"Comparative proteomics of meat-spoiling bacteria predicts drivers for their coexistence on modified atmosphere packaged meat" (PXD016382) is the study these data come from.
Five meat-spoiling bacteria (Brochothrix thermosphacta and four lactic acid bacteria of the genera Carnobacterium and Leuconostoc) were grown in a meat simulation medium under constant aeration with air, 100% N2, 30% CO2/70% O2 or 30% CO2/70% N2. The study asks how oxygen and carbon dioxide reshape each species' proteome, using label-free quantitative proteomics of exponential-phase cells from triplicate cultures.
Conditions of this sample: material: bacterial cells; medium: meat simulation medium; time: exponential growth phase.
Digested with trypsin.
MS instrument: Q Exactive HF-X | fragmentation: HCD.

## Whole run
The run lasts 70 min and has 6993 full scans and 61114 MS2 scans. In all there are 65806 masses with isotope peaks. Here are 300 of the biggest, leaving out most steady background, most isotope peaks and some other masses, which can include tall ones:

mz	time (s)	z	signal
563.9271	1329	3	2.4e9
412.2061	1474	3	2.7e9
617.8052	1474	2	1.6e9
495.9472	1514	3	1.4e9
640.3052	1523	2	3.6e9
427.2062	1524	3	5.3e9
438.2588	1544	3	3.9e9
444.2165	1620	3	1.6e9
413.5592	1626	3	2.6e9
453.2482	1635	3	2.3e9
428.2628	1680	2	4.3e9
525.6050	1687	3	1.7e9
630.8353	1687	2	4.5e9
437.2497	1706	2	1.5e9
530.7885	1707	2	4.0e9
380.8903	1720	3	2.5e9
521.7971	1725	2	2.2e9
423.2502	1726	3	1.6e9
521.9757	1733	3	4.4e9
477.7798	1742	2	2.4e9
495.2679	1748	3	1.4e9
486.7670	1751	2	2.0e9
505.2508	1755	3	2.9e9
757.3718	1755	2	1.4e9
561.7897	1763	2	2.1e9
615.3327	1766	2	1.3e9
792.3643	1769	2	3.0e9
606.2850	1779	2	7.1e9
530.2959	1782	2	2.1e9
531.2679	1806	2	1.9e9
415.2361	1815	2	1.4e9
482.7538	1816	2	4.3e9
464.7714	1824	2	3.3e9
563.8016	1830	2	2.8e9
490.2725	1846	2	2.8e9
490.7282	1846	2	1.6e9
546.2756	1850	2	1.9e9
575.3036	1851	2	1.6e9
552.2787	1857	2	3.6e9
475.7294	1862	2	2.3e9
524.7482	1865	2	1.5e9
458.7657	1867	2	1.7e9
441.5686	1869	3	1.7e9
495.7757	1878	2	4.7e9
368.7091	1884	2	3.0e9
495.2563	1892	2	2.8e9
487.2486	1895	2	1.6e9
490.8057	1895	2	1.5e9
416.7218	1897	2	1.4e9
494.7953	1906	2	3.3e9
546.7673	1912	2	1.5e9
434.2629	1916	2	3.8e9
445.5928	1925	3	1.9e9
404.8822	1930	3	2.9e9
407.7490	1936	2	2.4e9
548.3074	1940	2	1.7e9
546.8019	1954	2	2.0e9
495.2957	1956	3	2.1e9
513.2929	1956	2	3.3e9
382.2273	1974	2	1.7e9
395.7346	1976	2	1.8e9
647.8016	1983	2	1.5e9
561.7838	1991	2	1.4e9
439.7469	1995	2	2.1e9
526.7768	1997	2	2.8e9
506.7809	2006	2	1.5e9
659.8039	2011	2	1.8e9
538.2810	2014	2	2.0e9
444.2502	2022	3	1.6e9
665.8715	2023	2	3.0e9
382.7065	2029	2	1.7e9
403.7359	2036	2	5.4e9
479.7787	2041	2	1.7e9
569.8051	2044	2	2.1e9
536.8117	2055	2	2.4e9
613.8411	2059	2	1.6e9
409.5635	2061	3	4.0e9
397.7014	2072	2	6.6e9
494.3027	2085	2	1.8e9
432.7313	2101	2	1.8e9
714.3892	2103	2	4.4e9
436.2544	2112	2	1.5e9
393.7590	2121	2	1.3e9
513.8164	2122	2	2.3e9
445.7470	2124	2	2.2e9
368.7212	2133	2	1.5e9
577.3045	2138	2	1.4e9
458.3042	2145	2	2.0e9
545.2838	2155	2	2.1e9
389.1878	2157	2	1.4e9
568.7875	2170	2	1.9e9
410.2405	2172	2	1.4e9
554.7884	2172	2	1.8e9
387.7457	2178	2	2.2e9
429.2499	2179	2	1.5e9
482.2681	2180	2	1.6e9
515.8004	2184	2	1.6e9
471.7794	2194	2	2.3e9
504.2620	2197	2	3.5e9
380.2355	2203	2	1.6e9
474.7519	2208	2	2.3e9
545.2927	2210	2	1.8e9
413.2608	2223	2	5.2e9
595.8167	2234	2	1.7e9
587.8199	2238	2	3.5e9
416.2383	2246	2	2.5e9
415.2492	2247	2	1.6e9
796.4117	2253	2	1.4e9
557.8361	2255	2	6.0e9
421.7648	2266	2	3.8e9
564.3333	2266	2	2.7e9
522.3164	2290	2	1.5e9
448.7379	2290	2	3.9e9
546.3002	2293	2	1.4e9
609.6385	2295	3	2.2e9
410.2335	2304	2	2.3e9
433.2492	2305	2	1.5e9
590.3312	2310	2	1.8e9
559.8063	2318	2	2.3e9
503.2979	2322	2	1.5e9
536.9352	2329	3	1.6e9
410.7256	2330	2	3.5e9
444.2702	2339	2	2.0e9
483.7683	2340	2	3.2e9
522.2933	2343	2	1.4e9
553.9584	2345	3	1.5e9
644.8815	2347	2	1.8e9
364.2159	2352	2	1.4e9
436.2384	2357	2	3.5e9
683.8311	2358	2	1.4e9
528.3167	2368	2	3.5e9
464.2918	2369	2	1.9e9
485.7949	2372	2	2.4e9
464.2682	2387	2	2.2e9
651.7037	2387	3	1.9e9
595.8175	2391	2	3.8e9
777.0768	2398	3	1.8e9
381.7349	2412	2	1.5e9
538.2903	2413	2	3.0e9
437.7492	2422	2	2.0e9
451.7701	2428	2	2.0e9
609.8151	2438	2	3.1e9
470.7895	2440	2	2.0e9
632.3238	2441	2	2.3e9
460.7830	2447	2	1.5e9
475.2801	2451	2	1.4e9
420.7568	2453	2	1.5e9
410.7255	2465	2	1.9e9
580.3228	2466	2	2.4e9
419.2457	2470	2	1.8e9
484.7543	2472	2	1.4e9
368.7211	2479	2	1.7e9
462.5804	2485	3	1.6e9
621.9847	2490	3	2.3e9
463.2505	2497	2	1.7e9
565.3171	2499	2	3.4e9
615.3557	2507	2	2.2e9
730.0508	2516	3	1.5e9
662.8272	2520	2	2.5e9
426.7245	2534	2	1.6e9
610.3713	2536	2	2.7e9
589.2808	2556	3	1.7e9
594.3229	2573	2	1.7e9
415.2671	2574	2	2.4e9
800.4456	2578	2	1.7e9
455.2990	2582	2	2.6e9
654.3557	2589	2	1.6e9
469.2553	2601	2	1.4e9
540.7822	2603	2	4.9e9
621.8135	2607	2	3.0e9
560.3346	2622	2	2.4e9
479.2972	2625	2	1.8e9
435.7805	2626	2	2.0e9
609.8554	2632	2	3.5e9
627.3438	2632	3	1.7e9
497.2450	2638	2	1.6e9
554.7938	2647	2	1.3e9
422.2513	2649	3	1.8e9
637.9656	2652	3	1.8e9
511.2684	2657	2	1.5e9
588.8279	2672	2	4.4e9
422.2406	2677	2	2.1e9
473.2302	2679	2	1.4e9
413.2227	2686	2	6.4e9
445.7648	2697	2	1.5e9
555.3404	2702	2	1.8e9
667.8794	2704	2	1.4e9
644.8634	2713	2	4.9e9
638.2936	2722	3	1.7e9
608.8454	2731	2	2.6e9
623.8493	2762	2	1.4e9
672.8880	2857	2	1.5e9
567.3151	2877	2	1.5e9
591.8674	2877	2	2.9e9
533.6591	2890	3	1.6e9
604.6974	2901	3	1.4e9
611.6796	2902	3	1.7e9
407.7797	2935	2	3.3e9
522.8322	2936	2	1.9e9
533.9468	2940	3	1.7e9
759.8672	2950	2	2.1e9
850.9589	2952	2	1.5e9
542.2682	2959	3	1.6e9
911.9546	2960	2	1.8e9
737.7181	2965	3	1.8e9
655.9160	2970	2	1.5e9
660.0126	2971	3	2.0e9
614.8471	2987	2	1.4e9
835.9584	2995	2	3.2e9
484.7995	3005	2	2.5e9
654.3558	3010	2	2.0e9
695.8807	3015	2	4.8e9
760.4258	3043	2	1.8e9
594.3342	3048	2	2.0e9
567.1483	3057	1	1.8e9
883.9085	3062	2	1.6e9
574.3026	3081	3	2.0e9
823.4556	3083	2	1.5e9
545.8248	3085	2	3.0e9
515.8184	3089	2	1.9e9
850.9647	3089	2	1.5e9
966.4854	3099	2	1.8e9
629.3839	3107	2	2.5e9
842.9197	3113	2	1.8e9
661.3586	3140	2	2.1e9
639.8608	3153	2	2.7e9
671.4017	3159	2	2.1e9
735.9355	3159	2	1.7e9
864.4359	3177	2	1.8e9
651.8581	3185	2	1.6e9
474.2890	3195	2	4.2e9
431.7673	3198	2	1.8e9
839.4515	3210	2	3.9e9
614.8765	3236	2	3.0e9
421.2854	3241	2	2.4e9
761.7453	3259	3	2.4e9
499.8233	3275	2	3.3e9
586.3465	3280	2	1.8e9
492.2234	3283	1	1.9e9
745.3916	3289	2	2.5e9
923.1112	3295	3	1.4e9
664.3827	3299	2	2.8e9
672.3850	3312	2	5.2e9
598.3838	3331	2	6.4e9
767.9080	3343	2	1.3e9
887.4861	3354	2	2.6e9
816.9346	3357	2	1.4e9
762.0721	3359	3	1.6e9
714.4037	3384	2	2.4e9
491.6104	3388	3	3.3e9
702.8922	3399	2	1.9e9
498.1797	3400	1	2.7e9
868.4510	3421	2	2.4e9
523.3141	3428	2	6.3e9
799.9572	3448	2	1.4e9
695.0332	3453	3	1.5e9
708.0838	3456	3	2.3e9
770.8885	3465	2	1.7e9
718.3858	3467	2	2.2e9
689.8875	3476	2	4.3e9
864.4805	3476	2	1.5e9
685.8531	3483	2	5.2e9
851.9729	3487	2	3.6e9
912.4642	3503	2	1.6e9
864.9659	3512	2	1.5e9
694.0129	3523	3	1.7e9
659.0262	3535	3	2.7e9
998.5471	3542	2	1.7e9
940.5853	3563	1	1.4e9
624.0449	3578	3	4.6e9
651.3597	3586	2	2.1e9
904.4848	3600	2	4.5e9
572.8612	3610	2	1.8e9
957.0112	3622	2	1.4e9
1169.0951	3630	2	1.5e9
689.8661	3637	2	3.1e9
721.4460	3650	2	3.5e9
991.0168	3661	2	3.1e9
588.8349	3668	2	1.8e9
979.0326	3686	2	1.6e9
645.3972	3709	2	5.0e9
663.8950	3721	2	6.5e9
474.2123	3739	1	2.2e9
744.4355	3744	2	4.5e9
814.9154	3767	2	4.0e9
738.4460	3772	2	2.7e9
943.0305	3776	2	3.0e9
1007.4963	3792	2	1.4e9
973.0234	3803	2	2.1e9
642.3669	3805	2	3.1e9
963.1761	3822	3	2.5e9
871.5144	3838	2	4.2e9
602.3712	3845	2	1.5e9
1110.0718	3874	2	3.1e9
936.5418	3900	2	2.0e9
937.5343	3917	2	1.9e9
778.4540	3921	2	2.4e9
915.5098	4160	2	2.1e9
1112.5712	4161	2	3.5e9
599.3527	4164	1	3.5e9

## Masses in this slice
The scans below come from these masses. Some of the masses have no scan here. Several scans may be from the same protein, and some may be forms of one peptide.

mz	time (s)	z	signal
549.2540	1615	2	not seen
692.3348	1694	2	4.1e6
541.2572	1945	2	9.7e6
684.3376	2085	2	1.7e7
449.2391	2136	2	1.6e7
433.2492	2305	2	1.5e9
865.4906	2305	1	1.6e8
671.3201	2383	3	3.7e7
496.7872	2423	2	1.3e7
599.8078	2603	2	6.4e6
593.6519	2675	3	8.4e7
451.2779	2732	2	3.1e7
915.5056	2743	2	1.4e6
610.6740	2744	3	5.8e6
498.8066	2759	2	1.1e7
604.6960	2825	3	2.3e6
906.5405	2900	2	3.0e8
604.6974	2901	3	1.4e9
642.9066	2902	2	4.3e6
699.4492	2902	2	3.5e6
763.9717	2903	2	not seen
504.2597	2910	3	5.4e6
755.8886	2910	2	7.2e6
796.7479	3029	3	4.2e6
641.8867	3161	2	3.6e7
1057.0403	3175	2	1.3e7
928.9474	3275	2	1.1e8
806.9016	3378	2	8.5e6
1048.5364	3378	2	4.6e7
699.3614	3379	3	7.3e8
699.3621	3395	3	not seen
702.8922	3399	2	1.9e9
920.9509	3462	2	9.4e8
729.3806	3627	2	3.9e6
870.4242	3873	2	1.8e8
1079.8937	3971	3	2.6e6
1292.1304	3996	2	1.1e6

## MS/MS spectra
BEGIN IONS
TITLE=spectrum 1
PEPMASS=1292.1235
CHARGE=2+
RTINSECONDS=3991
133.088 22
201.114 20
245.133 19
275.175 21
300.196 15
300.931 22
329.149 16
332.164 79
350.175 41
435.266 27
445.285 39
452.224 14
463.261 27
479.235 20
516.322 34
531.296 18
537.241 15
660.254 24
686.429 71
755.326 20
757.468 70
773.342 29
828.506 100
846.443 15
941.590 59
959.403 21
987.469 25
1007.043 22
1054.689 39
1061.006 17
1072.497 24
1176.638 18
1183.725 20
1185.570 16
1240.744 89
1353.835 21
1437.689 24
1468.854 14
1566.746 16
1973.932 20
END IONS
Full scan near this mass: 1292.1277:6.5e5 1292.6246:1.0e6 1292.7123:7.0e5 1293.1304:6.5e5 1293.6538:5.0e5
Best match: YSVIFPFYEFGSNWNETNQLK
Confidence: fairly confident
From: UPF0398 protein CKN69_10365 (CKN69_10365, A0A7Z8G3K9)
Ion assignments:
300.196	internal SVI
332.164	b3-H2O
350.175	b3
435.266	a4
463.261	b4
537.241	internal PFYE
846.443	y7
987.469	y16++
1061.006	y17++
1437.689	b12
1566.746	y13
1973.932	y16

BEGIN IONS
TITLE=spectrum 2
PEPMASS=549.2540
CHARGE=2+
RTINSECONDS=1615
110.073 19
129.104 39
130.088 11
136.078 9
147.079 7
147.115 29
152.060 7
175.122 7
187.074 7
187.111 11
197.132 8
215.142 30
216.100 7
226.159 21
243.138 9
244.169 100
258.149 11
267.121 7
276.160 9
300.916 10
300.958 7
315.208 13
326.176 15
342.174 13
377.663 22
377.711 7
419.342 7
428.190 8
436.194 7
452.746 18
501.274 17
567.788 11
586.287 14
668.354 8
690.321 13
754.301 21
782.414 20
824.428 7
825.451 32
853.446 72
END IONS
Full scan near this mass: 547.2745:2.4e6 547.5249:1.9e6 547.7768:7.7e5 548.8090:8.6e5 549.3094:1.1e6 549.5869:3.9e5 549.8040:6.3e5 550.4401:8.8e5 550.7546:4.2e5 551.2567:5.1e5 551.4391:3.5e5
Best match: EITPSM[Oxidation]M[Oxidation]EK
Confidence: confident
From: Large ribosomal subunit protein uL5 (rplE, A0A2R7ZU81)
Ion assignments:
129.104	y1-H2O
130.088	y1-NH3
147.115	y1
215.142	a2
243.138	b2
258.149	y2-H2O
276.160	y2
326.176	b3-H2O
377.663	y6++
428.190	y7++
690.321	y6-CH4SO

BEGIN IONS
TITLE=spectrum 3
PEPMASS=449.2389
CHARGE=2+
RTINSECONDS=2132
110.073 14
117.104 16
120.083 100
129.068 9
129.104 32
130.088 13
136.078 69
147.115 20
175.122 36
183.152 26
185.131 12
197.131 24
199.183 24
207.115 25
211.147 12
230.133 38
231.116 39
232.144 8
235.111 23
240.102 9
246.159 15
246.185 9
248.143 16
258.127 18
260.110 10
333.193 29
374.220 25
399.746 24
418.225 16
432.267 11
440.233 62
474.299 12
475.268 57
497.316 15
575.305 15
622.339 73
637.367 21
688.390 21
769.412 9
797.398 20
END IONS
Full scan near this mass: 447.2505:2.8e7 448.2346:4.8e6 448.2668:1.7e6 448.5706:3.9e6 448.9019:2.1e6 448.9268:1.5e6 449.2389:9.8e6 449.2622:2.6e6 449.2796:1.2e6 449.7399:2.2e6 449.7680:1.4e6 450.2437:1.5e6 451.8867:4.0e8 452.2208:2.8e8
Best match: VC[Carbamidomethyl]YDLVK as its M+1 isotope
Confidence: leaning
From: Fructose-1,6-bisphosphate aldolase, class II (fba, A0A2R7ZQQ4), if the peptide is right
Ion assignments:
129.104	y1-H2O
130.088	y1-NH3
136.078	imm. Y
147.115	y1
246.185	y2
260.110	b2
474.299	y4
637.367	y5
797.398	y6

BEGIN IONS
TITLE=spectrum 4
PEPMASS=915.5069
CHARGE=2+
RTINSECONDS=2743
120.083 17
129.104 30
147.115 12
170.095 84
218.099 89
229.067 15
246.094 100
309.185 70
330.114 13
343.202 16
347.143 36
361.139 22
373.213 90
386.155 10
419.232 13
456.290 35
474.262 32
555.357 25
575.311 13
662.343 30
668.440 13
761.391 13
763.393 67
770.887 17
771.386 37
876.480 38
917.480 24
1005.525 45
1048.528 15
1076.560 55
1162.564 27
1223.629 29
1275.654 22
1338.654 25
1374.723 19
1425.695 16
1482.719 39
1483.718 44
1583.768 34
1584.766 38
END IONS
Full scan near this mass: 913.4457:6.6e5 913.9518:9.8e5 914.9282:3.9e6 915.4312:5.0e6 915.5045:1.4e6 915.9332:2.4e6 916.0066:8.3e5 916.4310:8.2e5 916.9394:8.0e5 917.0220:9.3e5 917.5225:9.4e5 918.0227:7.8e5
Best match: VDKIVINMGVGDAVSNAK
Confidence: confident
From: Large ribosomal subunit protein uL5 (rplE, A0A2R7ZU81)
Ion assignments:
129.104	y1-H2O
147.115	y1
343.202	b3
419.232	y4
456.290	b4
555.357	b5
668.440	b6
761.391	y8
917.480	y10
1048.528	y11
1162.564	y12
1275.654	y13
1374.723	y14
Likely also present: NMTGSDFAEITSTTPEK (2+), giving b2 246.094, b3 347.143, y3 373.213, y4 474.262, y5 575.311, y6 662.343, y7 763.393, y8 876.480, y9 1005.525, y10 1076.560, y11 1223.629, y12 1338.654, y13 1425.695, y14 1482.719, y15 1583.768

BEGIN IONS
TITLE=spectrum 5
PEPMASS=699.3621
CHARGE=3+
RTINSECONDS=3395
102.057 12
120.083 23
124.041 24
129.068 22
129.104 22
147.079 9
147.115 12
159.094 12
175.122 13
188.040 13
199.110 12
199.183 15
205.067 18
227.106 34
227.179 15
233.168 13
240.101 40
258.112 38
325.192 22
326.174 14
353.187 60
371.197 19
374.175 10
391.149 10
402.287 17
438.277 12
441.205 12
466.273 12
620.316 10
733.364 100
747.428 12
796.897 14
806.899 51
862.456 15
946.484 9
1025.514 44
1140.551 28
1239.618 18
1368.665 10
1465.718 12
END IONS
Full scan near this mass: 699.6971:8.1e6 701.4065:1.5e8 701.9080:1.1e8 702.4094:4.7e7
Best match: EQLIFPEVDYDMVDKVR
Confidence: confident
From: Large ribosomal subunit protein uL5 (rplE, A0A2R7ZU81)
Ion assignments:
102.057	a1
120.083	imm. F
175.122	y1
199.110	internal PE-CO
199.183	internal LI-CO
227.106	internal PE
227.179	internal LI
240.101	b2-H2O
258.112	b2
326.174	internal PEV
353.187	b3-H2O
371.197	b3
374.175	internal FPE
402.287	y3
441.205	internal PEVD
466.273	b4-H2O
620.316	y10++
733.364	y12++
747.428	y6
806.899	y13++
862.456	y7
1025.514	y8
1140.551	y9
1239.618	y10
1368.665	y11
1465.718	y12

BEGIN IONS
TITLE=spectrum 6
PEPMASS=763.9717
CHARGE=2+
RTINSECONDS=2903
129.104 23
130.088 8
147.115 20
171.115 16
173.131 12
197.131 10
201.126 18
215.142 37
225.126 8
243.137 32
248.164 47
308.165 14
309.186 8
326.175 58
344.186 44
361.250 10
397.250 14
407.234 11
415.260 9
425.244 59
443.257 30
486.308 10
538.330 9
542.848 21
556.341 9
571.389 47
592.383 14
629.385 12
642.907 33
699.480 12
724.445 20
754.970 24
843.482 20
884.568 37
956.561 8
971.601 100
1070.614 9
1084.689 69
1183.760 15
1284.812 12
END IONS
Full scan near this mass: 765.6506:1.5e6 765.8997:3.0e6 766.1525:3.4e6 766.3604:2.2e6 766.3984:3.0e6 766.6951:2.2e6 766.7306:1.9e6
Best match: ELTVISGQKPLITK
Confidence: confident
From: Large ribosomal subunit protein uL5 (rplE, A0A2R7ZU81)
Ion assignments:
129.104	y1-H2O
130.088	y1-NH3
147.115	y1
173.131	internal TV-CO
201.126	internal TV
215.142	a2
225.126	b2-H2O
243.137	b2
248.164	y2
326.175	b3-H2O
344.186	b3
361.250	y3
415.260	a4
425.244	b4-H2O
443.257	b4
486.308	y9++
538.330	b5-H2O
542.848	y10++
556.341	b5
571.389	y5
592.383	y11++
642.907	y12++
699.480	y6
754.970	precursor-H2O++
884.568	y8
956.561	b9
971.601	y9
1084.689	y10
1183.760	y11
1284.812	y12

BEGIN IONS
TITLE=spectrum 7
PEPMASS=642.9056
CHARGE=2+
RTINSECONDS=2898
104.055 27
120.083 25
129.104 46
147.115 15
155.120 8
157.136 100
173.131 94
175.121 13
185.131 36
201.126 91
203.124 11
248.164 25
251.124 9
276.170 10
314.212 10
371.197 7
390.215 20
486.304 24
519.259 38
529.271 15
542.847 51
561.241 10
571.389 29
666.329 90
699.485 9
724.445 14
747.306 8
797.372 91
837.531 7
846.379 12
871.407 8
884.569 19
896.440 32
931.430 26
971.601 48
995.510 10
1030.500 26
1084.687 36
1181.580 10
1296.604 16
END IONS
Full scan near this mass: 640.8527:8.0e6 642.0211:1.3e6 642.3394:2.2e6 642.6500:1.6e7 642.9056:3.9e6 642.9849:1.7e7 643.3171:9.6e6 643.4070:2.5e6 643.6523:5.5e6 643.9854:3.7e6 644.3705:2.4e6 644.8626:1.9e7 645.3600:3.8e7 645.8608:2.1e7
Relative to scan 6, the neutral mass is about 242.13 Da lighter. Shared peaks include scan 6's y2, y5, y6, y8, y9, y9++, y10 and y10++. Shifted by that mass: scan 6's b4 to 201.126 (b2 here), b5 to 314.212 (b3 here).
Best match: TVISGQKPLITK
Confidence: confident
From: Large ribosomal subunit protein uL5 (rplE, A0A2R7ZU81)
Ion assignments:
129.104	y1-H2O
147.115	y1
173.131	a2
201.126	b2
248.164	y2
314.212	b3
486.304	y9++
542.847	y10++
571.389	y5
699.485	y6
884.569	y8
971.601	y9
1084.687	y10

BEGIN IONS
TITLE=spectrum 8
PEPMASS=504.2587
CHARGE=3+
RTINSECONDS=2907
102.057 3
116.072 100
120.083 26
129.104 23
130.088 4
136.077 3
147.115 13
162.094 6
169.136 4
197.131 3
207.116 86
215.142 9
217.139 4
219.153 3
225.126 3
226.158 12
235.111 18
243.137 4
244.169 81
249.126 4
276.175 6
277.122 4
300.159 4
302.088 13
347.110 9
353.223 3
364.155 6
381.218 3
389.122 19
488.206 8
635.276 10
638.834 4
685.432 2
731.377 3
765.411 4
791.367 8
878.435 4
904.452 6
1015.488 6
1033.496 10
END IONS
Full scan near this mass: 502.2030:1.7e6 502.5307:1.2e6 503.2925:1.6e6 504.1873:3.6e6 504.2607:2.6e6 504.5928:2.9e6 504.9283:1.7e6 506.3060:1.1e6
Best match: SFELGVFKEDDPK
Confidence: fairly confident
From: UPF0398 protein CKN69_10365 (CKN69_10365, A0A7Z8G3K9)
Ion assignments:
102.057	imm. E
120.083	imm. F
129.104	y1-H2O
130.088	y1-NH3
147.115	y1
207.116	a2
215.142	internal EL-CO
225.126	internal EL-H2O
226.158	y2-H2O
235.111	b2
243.137	internal EL
244.169	y2
249.126	internal FE-CO
276.175	internal FK
277.122	internal FE
300.159	internal ELG
364.155	b3
488.206	internal KEDD
638.834	y11++
878.435	y7

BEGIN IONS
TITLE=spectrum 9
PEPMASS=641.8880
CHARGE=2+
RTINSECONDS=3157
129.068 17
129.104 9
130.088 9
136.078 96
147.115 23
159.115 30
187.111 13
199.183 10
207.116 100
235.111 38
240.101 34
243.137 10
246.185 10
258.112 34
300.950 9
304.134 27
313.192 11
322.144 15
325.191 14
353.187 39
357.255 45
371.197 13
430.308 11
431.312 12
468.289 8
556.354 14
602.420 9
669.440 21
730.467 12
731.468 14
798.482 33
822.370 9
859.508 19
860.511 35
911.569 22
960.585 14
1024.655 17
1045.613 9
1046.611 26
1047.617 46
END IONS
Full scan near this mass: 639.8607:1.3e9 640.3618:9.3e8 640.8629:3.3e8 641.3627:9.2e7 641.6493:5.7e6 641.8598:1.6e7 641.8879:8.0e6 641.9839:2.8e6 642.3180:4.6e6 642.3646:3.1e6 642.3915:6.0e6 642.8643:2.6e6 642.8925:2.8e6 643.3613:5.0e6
Best match: not identified

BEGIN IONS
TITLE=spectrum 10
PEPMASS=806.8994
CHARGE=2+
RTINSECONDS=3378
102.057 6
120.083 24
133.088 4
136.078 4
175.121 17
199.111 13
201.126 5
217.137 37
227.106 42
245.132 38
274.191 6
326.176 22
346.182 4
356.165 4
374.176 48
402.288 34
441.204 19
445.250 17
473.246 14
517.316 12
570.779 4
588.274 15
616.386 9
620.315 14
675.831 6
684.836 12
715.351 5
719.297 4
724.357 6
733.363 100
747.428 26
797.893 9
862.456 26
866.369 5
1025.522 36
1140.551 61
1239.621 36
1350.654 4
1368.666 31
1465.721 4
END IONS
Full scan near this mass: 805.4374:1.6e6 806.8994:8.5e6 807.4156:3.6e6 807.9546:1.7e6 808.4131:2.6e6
Relative to scan 5, this peptide measures about 483.28 Da lighter. Shared peaks include that scan's y7, y8, y9, y10, y10++, y11, y12 and y12++.
Best match: FPEVDYDMVDKVR
Confidence: confident
From: Large ribosomal subunit protein uL5 (rplE, A0A2R7ZU81)
Ion assignments:
102.057	imm. E
120.083	imm. F
136.078	imm. Y
175.121	y1
199.111	internal PE-CO
217.137	a2
227.106	internal PE
245.132	b2
274.191	y2
326.176	internal PEV
346.182	a3
356.165	b3-H2O
374.176	b3
402.288	y3
441.204	internal PEVD
445.250	a4
473.246	b4
517.316	y4
570.779	y9++
588.274	b5
616.386	y5
620.315	y10++
675.831	y11-H2O++
684.836	y11++
719.297	internal PEVDYD
724.357	y12-H2O++
733.363	y12++
747.428	y6
797.893	precursor-H2O++
862.456	y7
866.369	b7
1025.522	y8
1140.551	y9
1239.621	y10
1350.654	y11-H2O
1368.666	y11
1465.721	y12

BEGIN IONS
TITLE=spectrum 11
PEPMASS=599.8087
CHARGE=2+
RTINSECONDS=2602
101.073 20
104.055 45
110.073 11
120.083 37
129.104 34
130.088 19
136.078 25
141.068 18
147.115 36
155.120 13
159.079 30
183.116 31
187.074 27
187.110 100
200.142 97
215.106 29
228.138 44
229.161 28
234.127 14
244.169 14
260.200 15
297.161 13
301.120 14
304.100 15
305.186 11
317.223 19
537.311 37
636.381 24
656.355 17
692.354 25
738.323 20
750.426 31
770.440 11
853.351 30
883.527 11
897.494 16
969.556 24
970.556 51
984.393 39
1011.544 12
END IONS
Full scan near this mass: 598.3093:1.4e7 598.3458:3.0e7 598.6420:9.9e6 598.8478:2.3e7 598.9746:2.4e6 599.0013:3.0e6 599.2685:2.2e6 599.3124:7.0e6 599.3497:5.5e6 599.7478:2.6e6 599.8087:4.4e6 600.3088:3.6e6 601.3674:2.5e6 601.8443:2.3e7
Best match: GENFNVGYGLK as its M+1 isotope
Confidence: confident
From: LTA synthase family protein (MX635_10790, A0AAW8RB33)
Ion assignments:
120.083	imm. F
129.104	y1-H2O
130.088	y1-NH3
136.078	imm. Y
147.115	y1
159.079	a2
187.074	b2
260.200	y2
301.120	b3
317.223	y3
537.311	y5
636.381	y6
750.426	y7
897.494	y8
1011.544	y9

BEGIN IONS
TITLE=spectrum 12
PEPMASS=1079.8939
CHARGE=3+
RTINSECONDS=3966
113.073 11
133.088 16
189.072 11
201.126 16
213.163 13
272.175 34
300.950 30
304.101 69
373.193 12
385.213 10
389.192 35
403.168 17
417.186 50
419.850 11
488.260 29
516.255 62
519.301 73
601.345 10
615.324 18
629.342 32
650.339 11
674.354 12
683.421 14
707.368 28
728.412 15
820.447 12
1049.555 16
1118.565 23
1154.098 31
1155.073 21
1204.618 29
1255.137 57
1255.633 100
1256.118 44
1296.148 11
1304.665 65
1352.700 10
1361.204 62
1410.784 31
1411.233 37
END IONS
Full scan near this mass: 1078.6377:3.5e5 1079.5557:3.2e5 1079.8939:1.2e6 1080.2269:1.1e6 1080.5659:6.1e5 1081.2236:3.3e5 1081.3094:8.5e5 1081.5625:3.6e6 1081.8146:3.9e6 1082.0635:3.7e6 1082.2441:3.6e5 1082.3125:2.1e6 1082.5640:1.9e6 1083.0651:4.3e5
Best match: GMDIVIVTTANTDEESRELLTQLGMPFQK as its M+1 isotope
Confidence: fairly confident
From: Large ribosomal subunit protein uL5 (rplE, A0A2R7ZU81)
Ion assignments:
189.072	b2
201.126	internal VT
213.163	internal IV
304.101	b3
373.193	internal PFQ
389.192	a4
417.186	b4
488.260	a5
516.255	b5
519.301	y4
601.345	a6
629.342	b6
650.339	y5
707.368	y6
728.412	b7
820.447	y7
1049.555	y9
1118.565	y19++
1154.098	y20++
1204.618	y21++
1255.137	y22++
1255.633	y22++ M+1
1296.148	y23-NH3++
1304.665	y23++
1352.700	y24-NH3++
1361.204	y24++

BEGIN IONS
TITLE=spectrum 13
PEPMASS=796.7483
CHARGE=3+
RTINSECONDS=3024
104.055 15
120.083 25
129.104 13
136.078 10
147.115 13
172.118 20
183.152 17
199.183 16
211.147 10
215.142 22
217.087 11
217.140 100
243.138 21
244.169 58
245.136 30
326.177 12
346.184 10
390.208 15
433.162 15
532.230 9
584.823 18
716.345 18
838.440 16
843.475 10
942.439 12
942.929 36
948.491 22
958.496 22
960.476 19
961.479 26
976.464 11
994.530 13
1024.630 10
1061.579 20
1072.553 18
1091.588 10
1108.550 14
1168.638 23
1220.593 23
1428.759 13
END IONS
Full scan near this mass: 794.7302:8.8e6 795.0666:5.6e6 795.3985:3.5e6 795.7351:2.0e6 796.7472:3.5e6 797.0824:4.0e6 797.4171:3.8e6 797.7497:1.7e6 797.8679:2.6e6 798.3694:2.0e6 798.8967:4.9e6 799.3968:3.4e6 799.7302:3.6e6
Best match: MITVTNHYPYPLDEANATIPK
Confidence: fairly confident
From: LTA synthase family protein (MX635_10790, A0AAW8RB33)
Ion assignments:
104.055	imm. M
129.104	y1-H2O
136.078	imm. Y
147.115	y1
183.152	internal PL-CO
211.147	internal PL
215.142	internal IT
217.140	a2
244.169	y2
245.136	b2
326.177	internal PLD
346.184	b3
584.823	y11++
843.475	y8
958.496	y9
960.476	b8
1072.553	y19++
1168.638	y11
1220.593	b10
1428.759	y13

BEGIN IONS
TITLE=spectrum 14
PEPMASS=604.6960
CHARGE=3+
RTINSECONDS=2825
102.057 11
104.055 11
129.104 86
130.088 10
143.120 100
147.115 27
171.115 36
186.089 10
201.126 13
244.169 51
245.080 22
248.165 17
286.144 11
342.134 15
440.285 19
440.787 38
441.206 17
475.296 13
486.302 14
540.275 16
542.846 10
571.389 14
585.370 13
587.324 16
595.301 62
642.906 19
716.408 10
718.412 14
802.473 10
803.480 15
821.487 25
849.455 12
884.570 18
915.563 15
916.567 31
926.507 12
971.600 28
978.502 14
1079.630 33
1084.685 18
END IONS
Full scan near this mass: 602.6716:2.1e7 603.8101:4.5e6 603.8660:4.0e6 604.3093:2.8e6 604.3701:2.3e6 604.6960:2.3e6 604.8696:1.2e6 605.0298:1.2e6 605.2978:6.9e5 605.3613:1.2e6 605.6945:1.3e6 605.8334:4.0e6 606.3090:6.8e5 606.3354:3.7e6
Compared with scan 6, the neutral mass is about 285.14 Da heavier. Shared peaks include scan 6's y2, y5, y8, y9, y9++, y10, y10++ and y12++.
Best match: AVDELTVISGQKPLITK
Confidence: confident
From: Large ribosomal subunit protein uL5 (rplE, A0A2R7ZU81)
Ion assignments:
102.057	imm. E
129.104	y1-H2O
130.088	y1-NH3
143.120	a2
147.115	y1
171.115	b2
248.165	y2
286.144	b3
486.302	y9++
542.846	y10++
571.389	y5
642.906	y12++
821.487	y15++
884.570	y8
971.600	y9
1084.685	y10

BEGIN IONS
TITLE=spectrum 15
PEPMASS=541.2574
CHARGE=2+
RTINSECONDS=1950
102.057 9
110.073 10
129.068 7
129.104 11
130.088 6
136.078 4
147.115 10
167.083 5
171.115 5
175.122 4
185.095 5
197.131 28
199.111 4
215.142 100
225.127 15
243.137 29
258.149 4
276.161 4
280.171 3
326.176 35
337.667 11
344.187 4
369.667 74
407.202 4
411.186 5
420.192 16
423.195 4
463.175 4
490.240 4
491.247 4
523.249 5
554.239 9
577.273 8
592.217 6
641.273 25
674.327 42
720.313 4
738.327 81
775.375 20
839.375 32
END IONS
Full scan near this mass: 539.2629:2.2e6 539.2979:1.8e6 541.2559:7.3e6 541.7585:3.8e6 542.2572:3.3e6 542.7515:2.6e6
Relative to scan 2, this peptide measures about 15.99 Da lighter. Shared peaks include scan 2's b2, y1 and y2. Shifted by that mass, divided by the ion's charge: scan 2's y6++ to 369.667, y7++ to 420.192.
Best match: EITPSMM[Oxidation]EK
Confidence: leaning
Alternative assignments: EITPSM[Oxidation]MEK (doubtful)
The site of the modification is ambiguous.
From: Large ribosomal subunit protein uL5 (rplE, A0A2R7ZU81)
Ion assignments, assuming the first:
102.057	a1
129.104	y1-H2O
130.088	y1-NH3
147.115	y1
167.083	internal PS-H2O
171.115	internal TP-CO
185.095	internal PS
199.111	internal TP
215.142	a2
225.127	b2-H2O
243.137	b2
258.149	y2-H2O
276.161	y2
326.176	b3-H2O
337.667	y6-CH4SO++
344.187	b3
369.667	y6++
411.186	y7-H2O++
420.192	y7++
423.195	y3
463.175	internal PSMM[Oxidation]
490.240	y4-CH4SO
554.239	y4
577.273	y5-CH4SO
592.217	internal PSMM[Oxidation]E
641.273	y5
674.327	y6-CH4SO
720.313	y6-H2O
738.327	y6
775.375	y7-CH4SO
839.375	y7

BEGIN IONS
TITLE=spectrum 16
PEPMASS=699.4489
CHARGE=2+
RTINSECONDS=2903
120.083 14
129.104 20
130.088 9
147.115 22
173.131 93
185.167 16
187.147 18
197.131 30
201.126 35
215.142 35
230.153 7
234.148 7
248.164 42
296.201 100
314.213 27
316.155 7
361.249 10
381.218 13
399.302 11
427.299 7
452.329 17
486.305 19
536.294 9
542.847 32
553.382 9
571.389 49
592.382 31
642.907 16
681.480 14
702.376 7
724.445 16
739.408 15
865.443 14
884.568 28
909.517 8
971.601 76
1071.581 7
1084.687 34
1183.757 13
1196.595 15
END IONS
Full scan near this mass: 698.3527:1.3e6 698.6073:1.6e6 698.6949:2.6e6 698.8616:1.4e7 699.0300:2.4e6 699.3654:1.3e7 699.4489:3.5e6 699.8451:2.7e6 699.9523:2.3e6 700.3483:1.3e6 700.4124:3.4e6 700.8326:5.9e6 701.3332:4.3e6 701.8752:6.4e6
Compared with scan 7, this peptide measures about 113.09 Da heavier. The two peak together, so the shorter may have broken off the longer in the ion source. Shared peaks include that scan's y1, y2, y5, y8, y9, y9++, y10 and y10++. Shifted by that mass: that scan's b2 to 314.213 (b3 here), b3 to 427.299 (b4 here).
Best match: LTVISGQKPLITK
Confidence: confident
From: Large ribosomal subunit protein uL5 (rplE, A0A2R7ZU81)
Ion assignments:
129.104	y1-H2O
130.088	y1-NH3
147.115	y1
173.131	internal TV-CO
187.147	a2
197.131	b2-H2O
201.126	internal TV
215.142	b2
230.153	y2-H2O
248.164	y2
296.201	b3-H2O
314.213	b3
361.249	y3
399.302	a4
427.299	b4
452.329	internal KPLI
486.305	y9++
542.847	y10++
553.382	y5-H2O
571.389	y5
592.382	y11++
642.907	y12++
681.480	y6-H2O
884.568	y8
971.601	y9
1084.687	y10
1183.757	y11

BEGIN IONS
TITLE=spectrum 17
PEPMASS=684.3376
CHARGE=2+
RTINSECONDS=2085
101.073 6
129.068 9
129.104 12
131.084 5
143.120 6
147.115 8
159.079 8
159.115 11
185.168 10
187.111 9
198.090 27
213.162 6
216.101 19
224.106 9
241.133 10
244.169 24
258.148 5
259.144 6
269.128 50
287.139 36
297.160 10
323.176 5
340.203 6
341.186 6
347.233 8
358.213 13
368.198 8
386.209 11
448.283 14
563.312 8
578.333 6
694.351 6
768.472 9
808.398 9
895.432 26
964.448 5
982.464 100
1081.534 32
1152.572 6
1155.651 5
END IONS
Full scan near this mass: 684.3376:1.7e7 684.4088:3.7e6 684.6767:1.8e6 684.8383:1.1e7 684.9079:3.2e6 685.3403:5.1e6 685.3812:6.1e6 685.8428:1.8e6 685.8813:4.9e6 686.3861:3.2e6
Best match: GASAVSSNMDTSLK
Confidence: confident
From: LTA synthase family protein (MX635_10790, A0AAW8RB33)
Ion assignments:
101.073	a2
129.068	b2
129.104	y1-H2O
131.084	internal AS-CO
147.115	y1
159.079	internal AS
159.115	internal VS-CO
187.111	internal VS
198.090	b3-H2O
216.101	b3
258.148	internal SAV
259.144	a4
269.128	b4-H2O
287.139	b4
347.233	y3
358.213	a5
368.198	b5-H2O
386.209	b5
448.283	y4
563.312	y5
694.351	y6
808.398	y7
895.432	y8
964.448	y9-H2O
982.464	y9
1081.534	y10
1152.572	y11

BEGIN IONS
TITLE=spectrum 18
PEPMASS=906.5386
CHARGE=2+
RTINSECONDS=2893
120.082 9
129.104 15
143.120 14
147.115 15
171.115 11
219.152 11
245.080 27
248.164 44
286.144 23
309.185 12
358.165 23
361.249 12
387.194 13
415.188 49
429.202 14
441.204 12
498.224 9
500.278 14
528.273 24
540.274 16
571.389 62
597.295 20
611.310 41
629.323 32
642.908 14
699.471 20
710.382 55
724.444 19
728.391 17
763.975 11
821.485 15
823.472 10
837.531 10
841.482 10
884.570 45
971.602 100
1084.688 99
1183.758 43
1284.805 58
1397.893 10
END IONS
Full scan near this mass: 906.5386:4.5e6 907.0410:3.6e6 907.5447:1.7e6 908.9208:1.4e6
Same neutral mass as scan 14, at another charge. Recurring here: scan 14's y1, y2, y5, y8, y9, y10, y12++ and y15++.
Best match: AVDELTVISGQKPLITK
Confidence: confident
From: Large ribosomal subunit protein uL5 (rplE, A0A2R7ZU81)
Ion assignments:
129.104	y1-H2O
143.120	a2
147.115	y1
171.115	b2
245.080	internal DE
248.164	y2
286.144	b3
358.165	internal DEL
361.249	y3
387.194	a4
415.188	b4
500.278	a5
528.273	b5
571.389	y5
611.310	b6-H2O
629.323	b6
642.908	y12++
710.382	b7-H2O
728.391	b7
763.975	y14++
821.485	y15++
823.472	b8-H2O
841.482	b8
884.570	y8
971.602	y9
1084.688	y10
1183.758	y11
1284.805	y12
1397.893	y13

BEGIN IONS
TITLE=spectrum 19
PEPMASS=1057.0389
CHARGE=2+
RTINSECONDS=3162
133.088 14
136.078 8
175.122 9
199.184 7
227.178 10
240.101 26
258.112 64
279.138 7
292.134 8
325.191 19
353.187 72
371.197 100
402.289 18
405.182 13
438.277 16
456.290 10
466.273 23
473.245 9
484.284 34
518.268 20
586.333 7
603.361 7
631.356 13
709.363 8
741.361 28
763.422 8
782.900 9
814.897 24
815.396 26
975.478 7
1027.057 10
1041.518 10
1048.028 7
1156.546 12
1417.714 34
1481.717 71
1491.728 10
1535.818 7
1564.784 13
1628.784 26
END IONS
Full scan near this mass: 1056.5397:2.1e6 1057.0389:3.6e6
Best match: EQLIFPEVDYDM[Oxidation]VDKVR as its M+1 isotope
Confidence: confident
From: Large ribosomal subunit protein uL5 (rplE, A0A2R7ZU81)
Ion assignments:
136.078	imm. Y
175.122	y1
199.184	internal LI-CO
227.178	internal LI
240.101	b2-H2O
258.112	b2
353.187	b3-H2O
371.197	b3
402.289	y3
456.290	a4
466.273	b4-H2O
473.245	internal FPEV
484.284	b4
603.361	a5
631.356	b5
709.363	y12-CH4SO++
741.361	y12++
763.422	y6
782.900	y13-CH4SO++
814.897	y13++
815.396	y13++ M+1
1041.518	y8
1048.028	precursor-NH3++
1156.546	y9
1417.714	y12-CH4SO
1481.717	y12
1564.784	y13-CH4SO
1628.784	y13

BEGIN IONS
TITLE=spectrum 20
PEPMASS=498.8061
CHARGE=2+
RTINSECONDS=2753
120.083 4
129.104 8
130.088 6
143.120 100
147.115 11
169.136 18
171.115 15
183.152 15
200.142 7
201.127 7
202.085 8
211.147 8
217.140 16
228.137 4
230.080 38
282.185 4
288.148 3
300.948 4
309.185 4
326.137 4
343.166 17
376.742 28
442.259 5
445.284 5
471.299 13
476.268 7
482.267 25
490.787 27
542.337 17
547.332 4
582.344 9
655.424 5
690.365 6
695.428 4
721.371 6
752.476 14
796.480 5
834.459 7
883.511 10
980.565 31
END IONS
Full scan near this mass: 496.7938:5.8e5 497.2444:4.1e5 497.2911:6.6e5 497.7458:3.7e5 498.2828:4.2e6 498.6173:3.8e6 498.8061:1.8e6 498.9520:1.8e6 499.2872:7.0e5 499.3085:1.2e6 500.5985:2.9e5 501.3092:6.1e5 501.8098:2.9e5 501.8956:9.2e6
Best match: LMPIAPLNK
Confidence: confident
From: Uncharacterized protein (CKN69_09365, A0A7Z8CXN1)
Ion assignments:
129.104	y1-H2O
130.088	y1-NH3
147.115	y1
217.140	a2
282.185	internal PIA
376.742	y7++
442.259	y8++
471.299	y4
542.337	y5
655.424	y6
752.476	y7
883.511	y8

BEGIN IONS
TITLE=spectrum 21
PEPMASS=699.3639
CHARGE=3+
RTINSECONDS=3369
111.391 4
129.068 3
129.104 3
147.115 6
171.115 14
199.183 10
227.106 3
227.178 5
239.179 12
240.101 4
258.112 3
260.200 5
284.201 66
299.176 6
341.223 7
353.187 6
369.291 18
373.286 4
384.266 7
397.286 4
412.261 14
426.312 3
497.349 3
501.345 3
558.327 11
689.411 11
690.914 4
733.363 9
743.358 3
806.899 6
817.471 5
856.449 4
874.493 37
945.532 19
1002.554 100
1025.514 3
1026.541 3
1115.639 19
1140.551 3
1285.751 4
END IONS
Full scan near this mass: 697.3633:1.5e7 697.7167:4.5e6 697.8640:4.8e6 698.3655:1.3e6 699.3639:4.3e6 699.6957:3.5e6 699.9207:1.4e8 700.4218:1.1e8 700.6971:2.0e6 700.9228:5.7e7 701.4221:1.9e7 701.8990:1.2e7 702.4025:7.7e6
Same precursor as scan 5 and at about the same time. Recurring here: that scan's b2, y8, y9, y12++ and y13++.
Best match: EQLIFPEVDYDMVDKVR
Confidence: fairly confident
From: Large ribosomal subunit protein uL5 (rplE, A0A2R7ZU81)
Ion assignments:
240.101	b2-H2O
258.112	b2
353.187	b3-H2O
733.363	y12++
806.899	y13++
1025.514	y8
1140.551	y9
Likely also present: IGLIGAGQMGGALLK (2+), giving y1 147.115, b2 171.115, y2 260.200, b3 284.201, y3 373.286, b4 397.286, y5 501.345, y7 689.411, y8 817.471, y9 874.493, y10 945.532, y11 1002.554, y12 1115.639, y14 1285.751

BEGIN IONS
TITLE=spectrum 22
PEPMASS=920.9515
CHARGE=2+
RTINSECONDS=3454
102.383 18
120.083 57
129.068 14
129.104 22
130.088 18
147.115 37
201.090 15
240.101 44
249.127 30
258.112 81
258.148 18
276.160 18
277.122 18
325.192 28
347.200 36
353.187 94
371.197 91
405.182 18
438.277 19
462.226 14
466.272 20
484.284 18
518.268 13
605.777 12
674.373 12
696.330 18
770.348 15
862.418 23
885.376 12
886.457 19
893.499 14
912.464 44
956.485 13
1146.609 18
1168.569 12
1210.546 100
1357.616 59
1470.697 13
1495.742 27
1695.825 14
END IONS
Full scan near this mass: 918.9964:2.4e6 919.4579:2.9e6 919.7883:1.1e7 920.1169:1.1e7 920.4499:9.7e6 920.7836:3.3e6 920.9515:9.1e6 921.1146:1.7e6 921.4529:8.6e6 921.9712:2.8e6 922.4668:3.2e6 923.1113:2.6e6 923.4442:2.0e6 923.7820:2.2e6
Against scan 5, the neutral mass is about 255.18 Da lighter. The peaks in common include scan 5's b2 and b3. Shifted by that mass, divided by the ion's charge: scan 5's y3 to 147.115 (y1 here), y8 to 770.348 (y6 here), y9 to 885.376 (y7 here), y12 to 1210.546 (y10 here), y12++ to 605.777 (y10++ here).
Best match: EQLIFPEVDYDMVDK
Confidence: confident
From: Large ribosomal subunit protein uL5 (rplE, A0A2R7ZU81)
Ion assignments:
120.083	imm. F
129.104	y1-H2O
130.088	y1-NH3
147.115	y1
240.101	b2-H2O
258.112	b2
353.187	b3-H2O
371.197	b3
466.272	b4-H2O
484.284	b4
605.777	y10++
770.348	y6
885.376	y7
1210.546	y10
1357.616	y11
1470.697	y12

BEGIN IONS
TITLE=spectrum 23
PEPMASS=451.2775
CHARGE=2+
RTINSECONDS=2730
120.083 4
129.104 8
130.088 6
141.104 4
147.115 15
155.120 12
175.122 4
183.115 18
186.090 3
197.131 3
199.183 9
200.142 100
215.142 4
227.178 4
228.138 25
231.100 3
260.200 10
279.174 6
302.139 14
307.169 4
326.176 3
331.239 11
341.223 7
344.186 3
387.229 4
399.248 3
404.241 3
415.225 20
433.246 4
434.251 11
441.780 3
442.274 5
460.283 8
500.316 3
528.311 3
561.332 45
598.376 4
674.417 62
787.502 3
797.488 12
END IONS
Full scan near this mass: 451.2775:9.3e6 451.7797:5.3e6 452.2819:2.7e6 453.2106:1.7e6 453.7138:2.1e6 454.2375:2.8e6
Best match: NLITEAIK
Confidence: confident
From: Uncharacterized protein (CKN69_09365, A0A7Z8CXN1)
Ion assignments:
129.104	y1-H2O
130.088	y1-NH3
147.115	y1
197.131	internal IT-H2O
199.183	internal LI-CO
200.142	a2
215.142	internal IT
227.178	internal LI
228.138	b2
231.100	internal TE
260.200	y2
302.139	internal TEA
326.176	internal ITE-H2O
331.239	y3
341.223	b3
344.186	internal ITE
415.225	internal ITEA
442.274	b4
460.283	y4
561.332	y5
674.417	y6
787.502	y7

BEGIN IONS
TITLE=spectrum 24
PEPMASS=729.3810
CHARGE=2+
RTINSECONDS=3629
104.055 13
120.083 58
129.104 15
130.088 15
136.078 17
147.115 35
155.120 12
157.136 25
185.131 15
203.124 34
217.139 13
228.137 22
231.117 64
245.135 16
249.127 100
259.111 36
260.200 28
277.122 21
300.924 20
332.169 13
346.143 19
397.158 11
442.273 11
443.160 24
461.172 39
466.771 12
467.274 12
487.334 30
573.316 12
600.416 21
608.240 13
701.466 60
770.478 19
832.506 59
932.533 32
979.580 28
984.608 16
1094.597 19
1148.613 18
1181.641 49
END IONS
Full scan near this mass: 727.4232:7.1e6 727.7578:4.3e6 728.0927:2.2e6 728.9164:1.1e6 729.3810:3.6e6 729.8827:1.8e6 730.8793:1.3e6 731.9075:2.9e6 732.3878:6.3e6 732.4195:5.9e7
Best match: EFSDFMTINIIK
Confidence: confident
From: LTA synthase family protein (MX635_10790, A0AAW8RB33)
Ion assignments:
104.055	imm. M
120.083	imm. F
129.104	y1-H2O
130.088	y1-NH3
147.115	y1
228.137	internal IN
249.127	a2
259.111	b2-H2O
260.200	y2
277.122	b2
346.143	b3-H2O
442.273	internal TINI
461.172	b4-H2O
487.334	y4
600.416	y5
608.240	b5-H2O
701.466	y6
832.506	y7
979.580	y8
1094.597	y9
1181.641	y10

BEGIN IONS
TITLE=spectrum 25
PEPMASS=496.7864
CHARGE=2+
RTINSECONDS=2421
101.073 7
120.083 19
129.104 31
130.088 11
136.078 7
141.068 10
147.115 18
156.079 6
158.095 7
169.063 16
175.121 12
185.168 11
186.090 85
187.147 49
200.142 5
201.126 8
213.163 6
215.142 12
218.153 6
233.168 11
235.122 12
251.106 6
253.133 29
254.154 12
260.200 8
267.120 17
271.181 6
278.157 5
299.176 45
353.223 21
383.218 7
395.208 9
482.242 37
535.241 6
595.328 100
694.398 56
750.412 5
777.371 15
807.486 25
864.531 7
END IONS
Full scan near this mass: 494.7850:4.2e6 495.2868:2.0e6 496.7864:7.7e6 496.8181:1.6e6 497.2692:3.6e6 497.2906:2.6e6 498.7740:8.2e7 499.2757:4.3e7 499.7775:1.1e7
Best match: ANLVISGYR
Confidence: confident
From: UPF0398 protein CKN69_10365 (CKN69_10365, A0A7Z8G3K9)
Ion assignments:
136.078	imm. Y
158.095	a2
169.063	b2-NH3
175.121	y1
185.168	internal LV-CO
186.090	b2
201.126	internal IS
213.163	internal LV
271.181	a3
299.176	b3
395.208	y3
482.242	y4
595.328	y5
694.398	y6
807.486	y7

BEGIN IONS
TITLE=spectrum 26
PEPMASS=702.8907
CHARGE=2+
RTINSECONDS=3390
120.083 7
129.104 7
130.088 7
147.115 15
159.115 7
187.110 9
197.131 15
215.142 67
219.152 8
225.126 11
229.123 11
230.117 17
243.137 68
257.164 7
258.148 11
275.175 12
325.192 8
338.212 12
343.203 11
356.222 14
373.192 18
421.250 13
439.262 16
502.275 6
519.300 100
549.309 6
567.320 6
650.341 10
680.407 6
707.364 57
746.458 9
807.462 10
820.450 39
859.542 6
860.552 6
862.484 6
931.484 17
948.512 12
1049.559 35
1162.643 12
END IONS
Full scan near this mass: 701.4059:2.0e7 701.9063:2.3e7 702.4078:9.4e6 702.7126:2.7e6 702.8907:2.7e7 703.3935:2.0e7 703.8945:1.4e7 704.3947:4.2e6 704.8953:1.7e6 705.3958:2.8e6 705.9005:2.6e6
Best match: ELLTQLGMPFQK
Confidence: confident
From: Large ribosomal subunit protein uL5 (rplE, A0A2R7ZU81)
Ion assignments:
120.083	imm. F
129.104	y1-H2O
130.088	y1-NH3
147.115	y1
215.142	a2
225.126	b2-H2O
230.117	internal TQ
243.137	b2
257.164	y2-H2O
258.148	y2-NH3
275.175	y2
325.192	internal LTQ-H2O
338.212	b3-H2O
343.203	internal LTQ
356.222	b3
373.192	internal PFQ
439.262	b4-H2O
502.275	y4-NH3
519.300	y4
567.320	b5-H2O
650.341	y5
680.407	b6-H2O
707.364	y6
820.450	y7
931.484	y8-NH3
948.512	y8
1049.559	y9
1162.643	y10

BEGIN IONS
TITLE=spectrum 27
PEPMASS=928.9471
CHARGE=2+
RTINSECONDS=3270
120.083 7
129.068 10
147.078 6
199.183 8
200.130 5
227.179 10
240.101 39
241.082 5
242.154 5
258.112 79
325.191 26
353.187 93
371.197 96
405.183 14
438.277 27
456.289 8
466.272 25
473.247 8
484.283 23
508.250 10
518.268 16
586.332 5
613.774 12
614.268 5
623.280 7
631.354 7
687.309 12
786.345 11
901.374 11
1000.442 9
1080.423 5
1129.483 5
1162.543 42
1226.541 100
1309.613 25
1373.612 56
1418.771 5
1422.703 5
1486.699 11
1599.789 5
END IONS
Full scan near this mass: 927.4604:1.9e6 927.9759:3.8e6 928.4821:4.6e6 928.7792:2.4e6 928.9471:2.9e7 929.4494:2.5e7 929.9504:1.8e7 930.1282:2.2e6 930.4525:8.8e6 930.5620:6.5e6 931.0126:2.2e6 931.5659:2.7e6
Compared with scan 22, this peptide measures about 15.99 Da heavier. Shared peaks include that scan's b2, b3 and b4. Shifted by that mass, divided by the ion's charge: scan 22's y6 to 786.345, y7 to 901.374, y10 to 1226.541, y10++ to 613.774, y11 to 1373.612.
Best match: EQLIFPEVDYDM[Oxidation]VDK
Confidence: confident
From: Large ribosomal subunit protein uL5 (rplE, A0A2R7ZU81)
Ion assignments:
120.083	imm. F
199.183	internal LI-CO
227.179	internal LI
240.101	b2-H2O
241.082	b2-NH3
242.154	internal QL
258.112	b2
353.187	b3-H2O
371.197	b3
456.289	a4
466.272	b4-H2O
473.247	internal FPEV
484.283	b4
508.250	y4
613.774	y10++
623.280	y5
631.354	b5
687.309	y11++
786.345	y6
901.374	y7
1000.442	y8
1129.483	y9
1162.543	y10-CH4SO
1226.541	y10
1309.613	y11-CH4SO
1373.612	y11
1422.703	y12-CH4SO
1486.699	y12
1599.789	y13

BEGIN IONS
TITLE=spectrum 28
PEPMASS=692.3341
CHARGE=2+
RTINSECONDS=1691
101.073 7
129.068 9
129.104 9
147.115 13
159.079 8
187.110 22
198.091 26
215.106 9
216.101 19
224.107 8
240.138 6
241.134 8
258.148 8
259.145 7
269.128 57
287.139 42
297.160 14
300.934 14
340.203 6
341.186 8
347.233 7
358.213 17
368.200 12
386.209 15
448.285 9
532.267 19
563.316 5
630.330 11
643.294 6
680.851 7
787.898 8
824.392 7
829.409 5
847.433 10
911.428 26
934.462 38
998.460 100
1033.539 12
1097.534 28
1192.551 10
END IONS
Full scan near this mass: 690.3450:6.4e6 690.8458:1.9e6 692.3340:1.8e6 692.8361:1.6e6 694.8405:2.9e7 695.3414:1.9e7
Compared with scan 17, the neutral mass is about 15.99 Da heavier. Shared peaks include that scan's b2, b3, b4, b5, y1, y3, y4 and y5. Moved by the same mass: scan 17's y7 to 824.392, y8 to 911.428, y9 to 998.460, y10 to 1097.534.
Best match: GASAVSSNM[Oxidation]DTSLK
Confidence: confident
From: LTA synthase family protein (MX635_10790, A0AAW8RB33)
Ion assignments:
101.073	a2
129.068	b2
129.104	y1-H2O
147.115	y1
159.079	internal AS
187.110	internal VS
198.091	b3-H2O
216.101	b3
240.138	internal SAV-H2O
258.148	internal SAV
259.145	a4
269.128	b4-H2O
287.139	b4
347.233	y3
358.213	a5
368.200	b5-H2O
386.209	b5
448.285	y4
563.316	y5
824.392	y7
847.433	y8-CH4SO
911.428	y8
934.462	y9-CH4SO
998.460	y9
1033.539	y10-CH4SO
1097.534	y10

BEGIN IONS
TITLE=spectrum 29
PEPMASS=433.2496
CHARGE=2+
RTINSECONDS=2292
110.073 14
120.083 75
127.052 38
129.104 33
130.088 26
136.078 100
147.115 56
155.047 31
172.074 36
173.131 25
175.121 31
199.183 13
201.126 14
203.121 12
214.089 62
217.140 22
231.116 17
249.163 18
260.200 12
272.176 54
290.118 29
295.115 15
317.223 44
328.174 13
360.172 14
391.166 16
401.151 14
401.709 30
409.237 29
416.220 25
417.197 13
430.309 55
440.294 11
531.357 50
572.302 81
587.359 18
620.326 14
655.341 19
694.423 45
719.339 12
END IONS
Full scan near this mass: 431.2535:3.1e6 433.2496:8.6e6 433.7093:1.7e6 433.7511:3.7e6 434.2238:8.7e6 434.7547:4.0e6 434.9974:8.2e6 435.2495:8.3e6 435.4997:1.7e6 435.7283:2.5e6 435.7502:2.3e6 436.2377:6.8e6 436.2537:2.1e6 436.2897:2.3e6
Best match: GNYTLGIK
Confidence: confident
From: Large ribosomal subunit protein uL5 (rplE, A0A2R7ZU81)
Ion assignments:
129.104	y1-H2O
130.088	y1-NH3
136.078	imm. Y
147.115	y1
155.047	b2-NH3
172.074	b2
260.200	y2
317.223	y3
430.309	y4
531.357	y5
694.423	y6

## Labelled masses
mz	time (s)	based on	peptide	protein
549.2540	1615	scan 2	EITPSM[Oxidation]M[Oxidation]EK	rplE
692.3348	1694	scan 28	GASAVSSNM[Oxidation]DTSLK	LTA synthase family protein (A0AAW8RB33)
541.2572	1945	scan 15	EITPSMM[Oxidation]EK (site uncertain)	rplE
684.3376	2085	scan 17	GASAVSSNMDTSLK	LTA synthase family protein (A0AAW8RB33)
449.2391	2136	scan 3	VC[Carbamidomethyl]YDLVK as its M+1 isotope (uncertain)	fba, if the peptide is right
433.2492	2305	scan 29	GNYTLGIK	rplE
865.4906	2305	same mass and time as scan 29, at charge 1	GNYTLGIK	rplE
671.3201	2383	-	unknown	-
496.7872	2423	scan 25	ANLVISGYR	UPF0398 protein CKN69_10365 (A0A7Z8G3K9)
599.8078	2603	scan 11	GENFNVGYGLK as its M+1 isotope	LTA synthase family protein (A0AAW8RB33)
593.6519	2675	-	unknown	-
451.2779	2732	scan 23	NLITEAIK	Uncharacterized protein (A0A7Z8CXN1)
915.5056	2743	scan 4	VDKIVINMGVGDAVSNAK	rplE
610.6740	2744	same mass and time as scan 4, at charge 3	VDKIVINMGVGDAVSNAK	rplE
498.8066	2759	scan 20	LMPIAPLNK	Uncharacterized protein (A0A7Z8CXN1)
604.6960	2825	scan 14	AVDELTVISGQKPLITK	rplE
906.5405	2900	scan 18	AVDELTVISGQKPLITK	rplE
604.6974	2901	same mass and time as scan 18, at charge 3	AVDELTVISGQKPLITK	rplE
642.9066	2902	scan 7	TVISGQKPLITK	rplE
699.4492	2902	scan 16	LTVISGQKPLITK	rplE
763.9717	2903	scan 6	ELTVISGQKPLITK	rplE
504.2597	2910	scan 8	SFELGVFKEDDPK	UPF0398 protein CKN69_10365 (A0A7Z8G3K9)
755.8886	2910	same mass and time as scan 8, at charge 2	SFELGVFKEDDPK	UPF0398 protein CKN69_10365 (A0A7Z8G3K9)
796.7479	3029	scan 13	MITVTNHYPYPLDEANATIPK	LTA synthase family protein (A0AAW8RB33)
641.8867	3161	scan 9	unknown	-
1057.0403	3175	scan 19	EQLIFPEVDYDM[Oxidation]VDKVR as its M+1 isotope	rplE
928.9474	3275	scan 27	EQLIFPEVDYDM[Oxidation]VDK	rplE
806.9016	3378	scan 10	FPEVDYDMVDKVR	rplE
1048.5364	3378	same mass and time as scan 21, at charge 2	EQLIFPEVDYDMVDKVR	rplE
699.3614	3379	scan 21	EQLIFPEVDYDMVDKVR	rplE
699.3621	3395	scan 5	EQLIFPEVDYDMVDKVR	rplE
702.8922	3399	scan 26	ELLTQLGMPFQK	rplE
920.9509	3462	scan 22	EQLIFPEVDYDMVDK	rplE
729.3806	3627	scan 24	EFSDFMTINIIK	LTA synthase family protein (A0AAW8RB33)
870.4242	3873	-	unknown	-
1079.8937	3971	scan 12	GMDIVIVTTANTDEESRELLTQLGMPFQK as its M+1 isotope	rplE
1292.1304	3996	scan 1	YSVIFPFYEFGSNWNETNQLK	UPF0398 protein CKN69_10365 (A0A7Z8G3K9)

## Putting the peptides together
- Scans 1, 8 and 25: 3 peptides of UPF0398 protein CKN69_10365 (CKN69_10365, A0A7Z8G3K9). These scans cover residues 2-23 and 75-95 of its 178 residues.
- Scans 2, 4, 5, 6, 7, 10, 12, 14, 15, 16, 18, 19, 21, 22, 26, 27 and 29: 12 peptides of Large ribosomal subunit protein uL5 (rplE, A0A2R7ZU81). These scans cover residues 11-19, 31-48, 53-69 and 126-179 of its 179 residues.
- Scans 11, 13, 17, 24 and 28: 4 peptides of LTA synthase family protein (MX635_10790, A0AAW8RB33). These scans cover residues 101-126, 385-395 and 418-438 of its 688 residues.
- Scans 20 and 23: 2 peptides of Uncharacterized protein (CKN69_09365, A0A7Z8CXN1). These scans cover residues 88-95 and 193-201 of its 271 residues.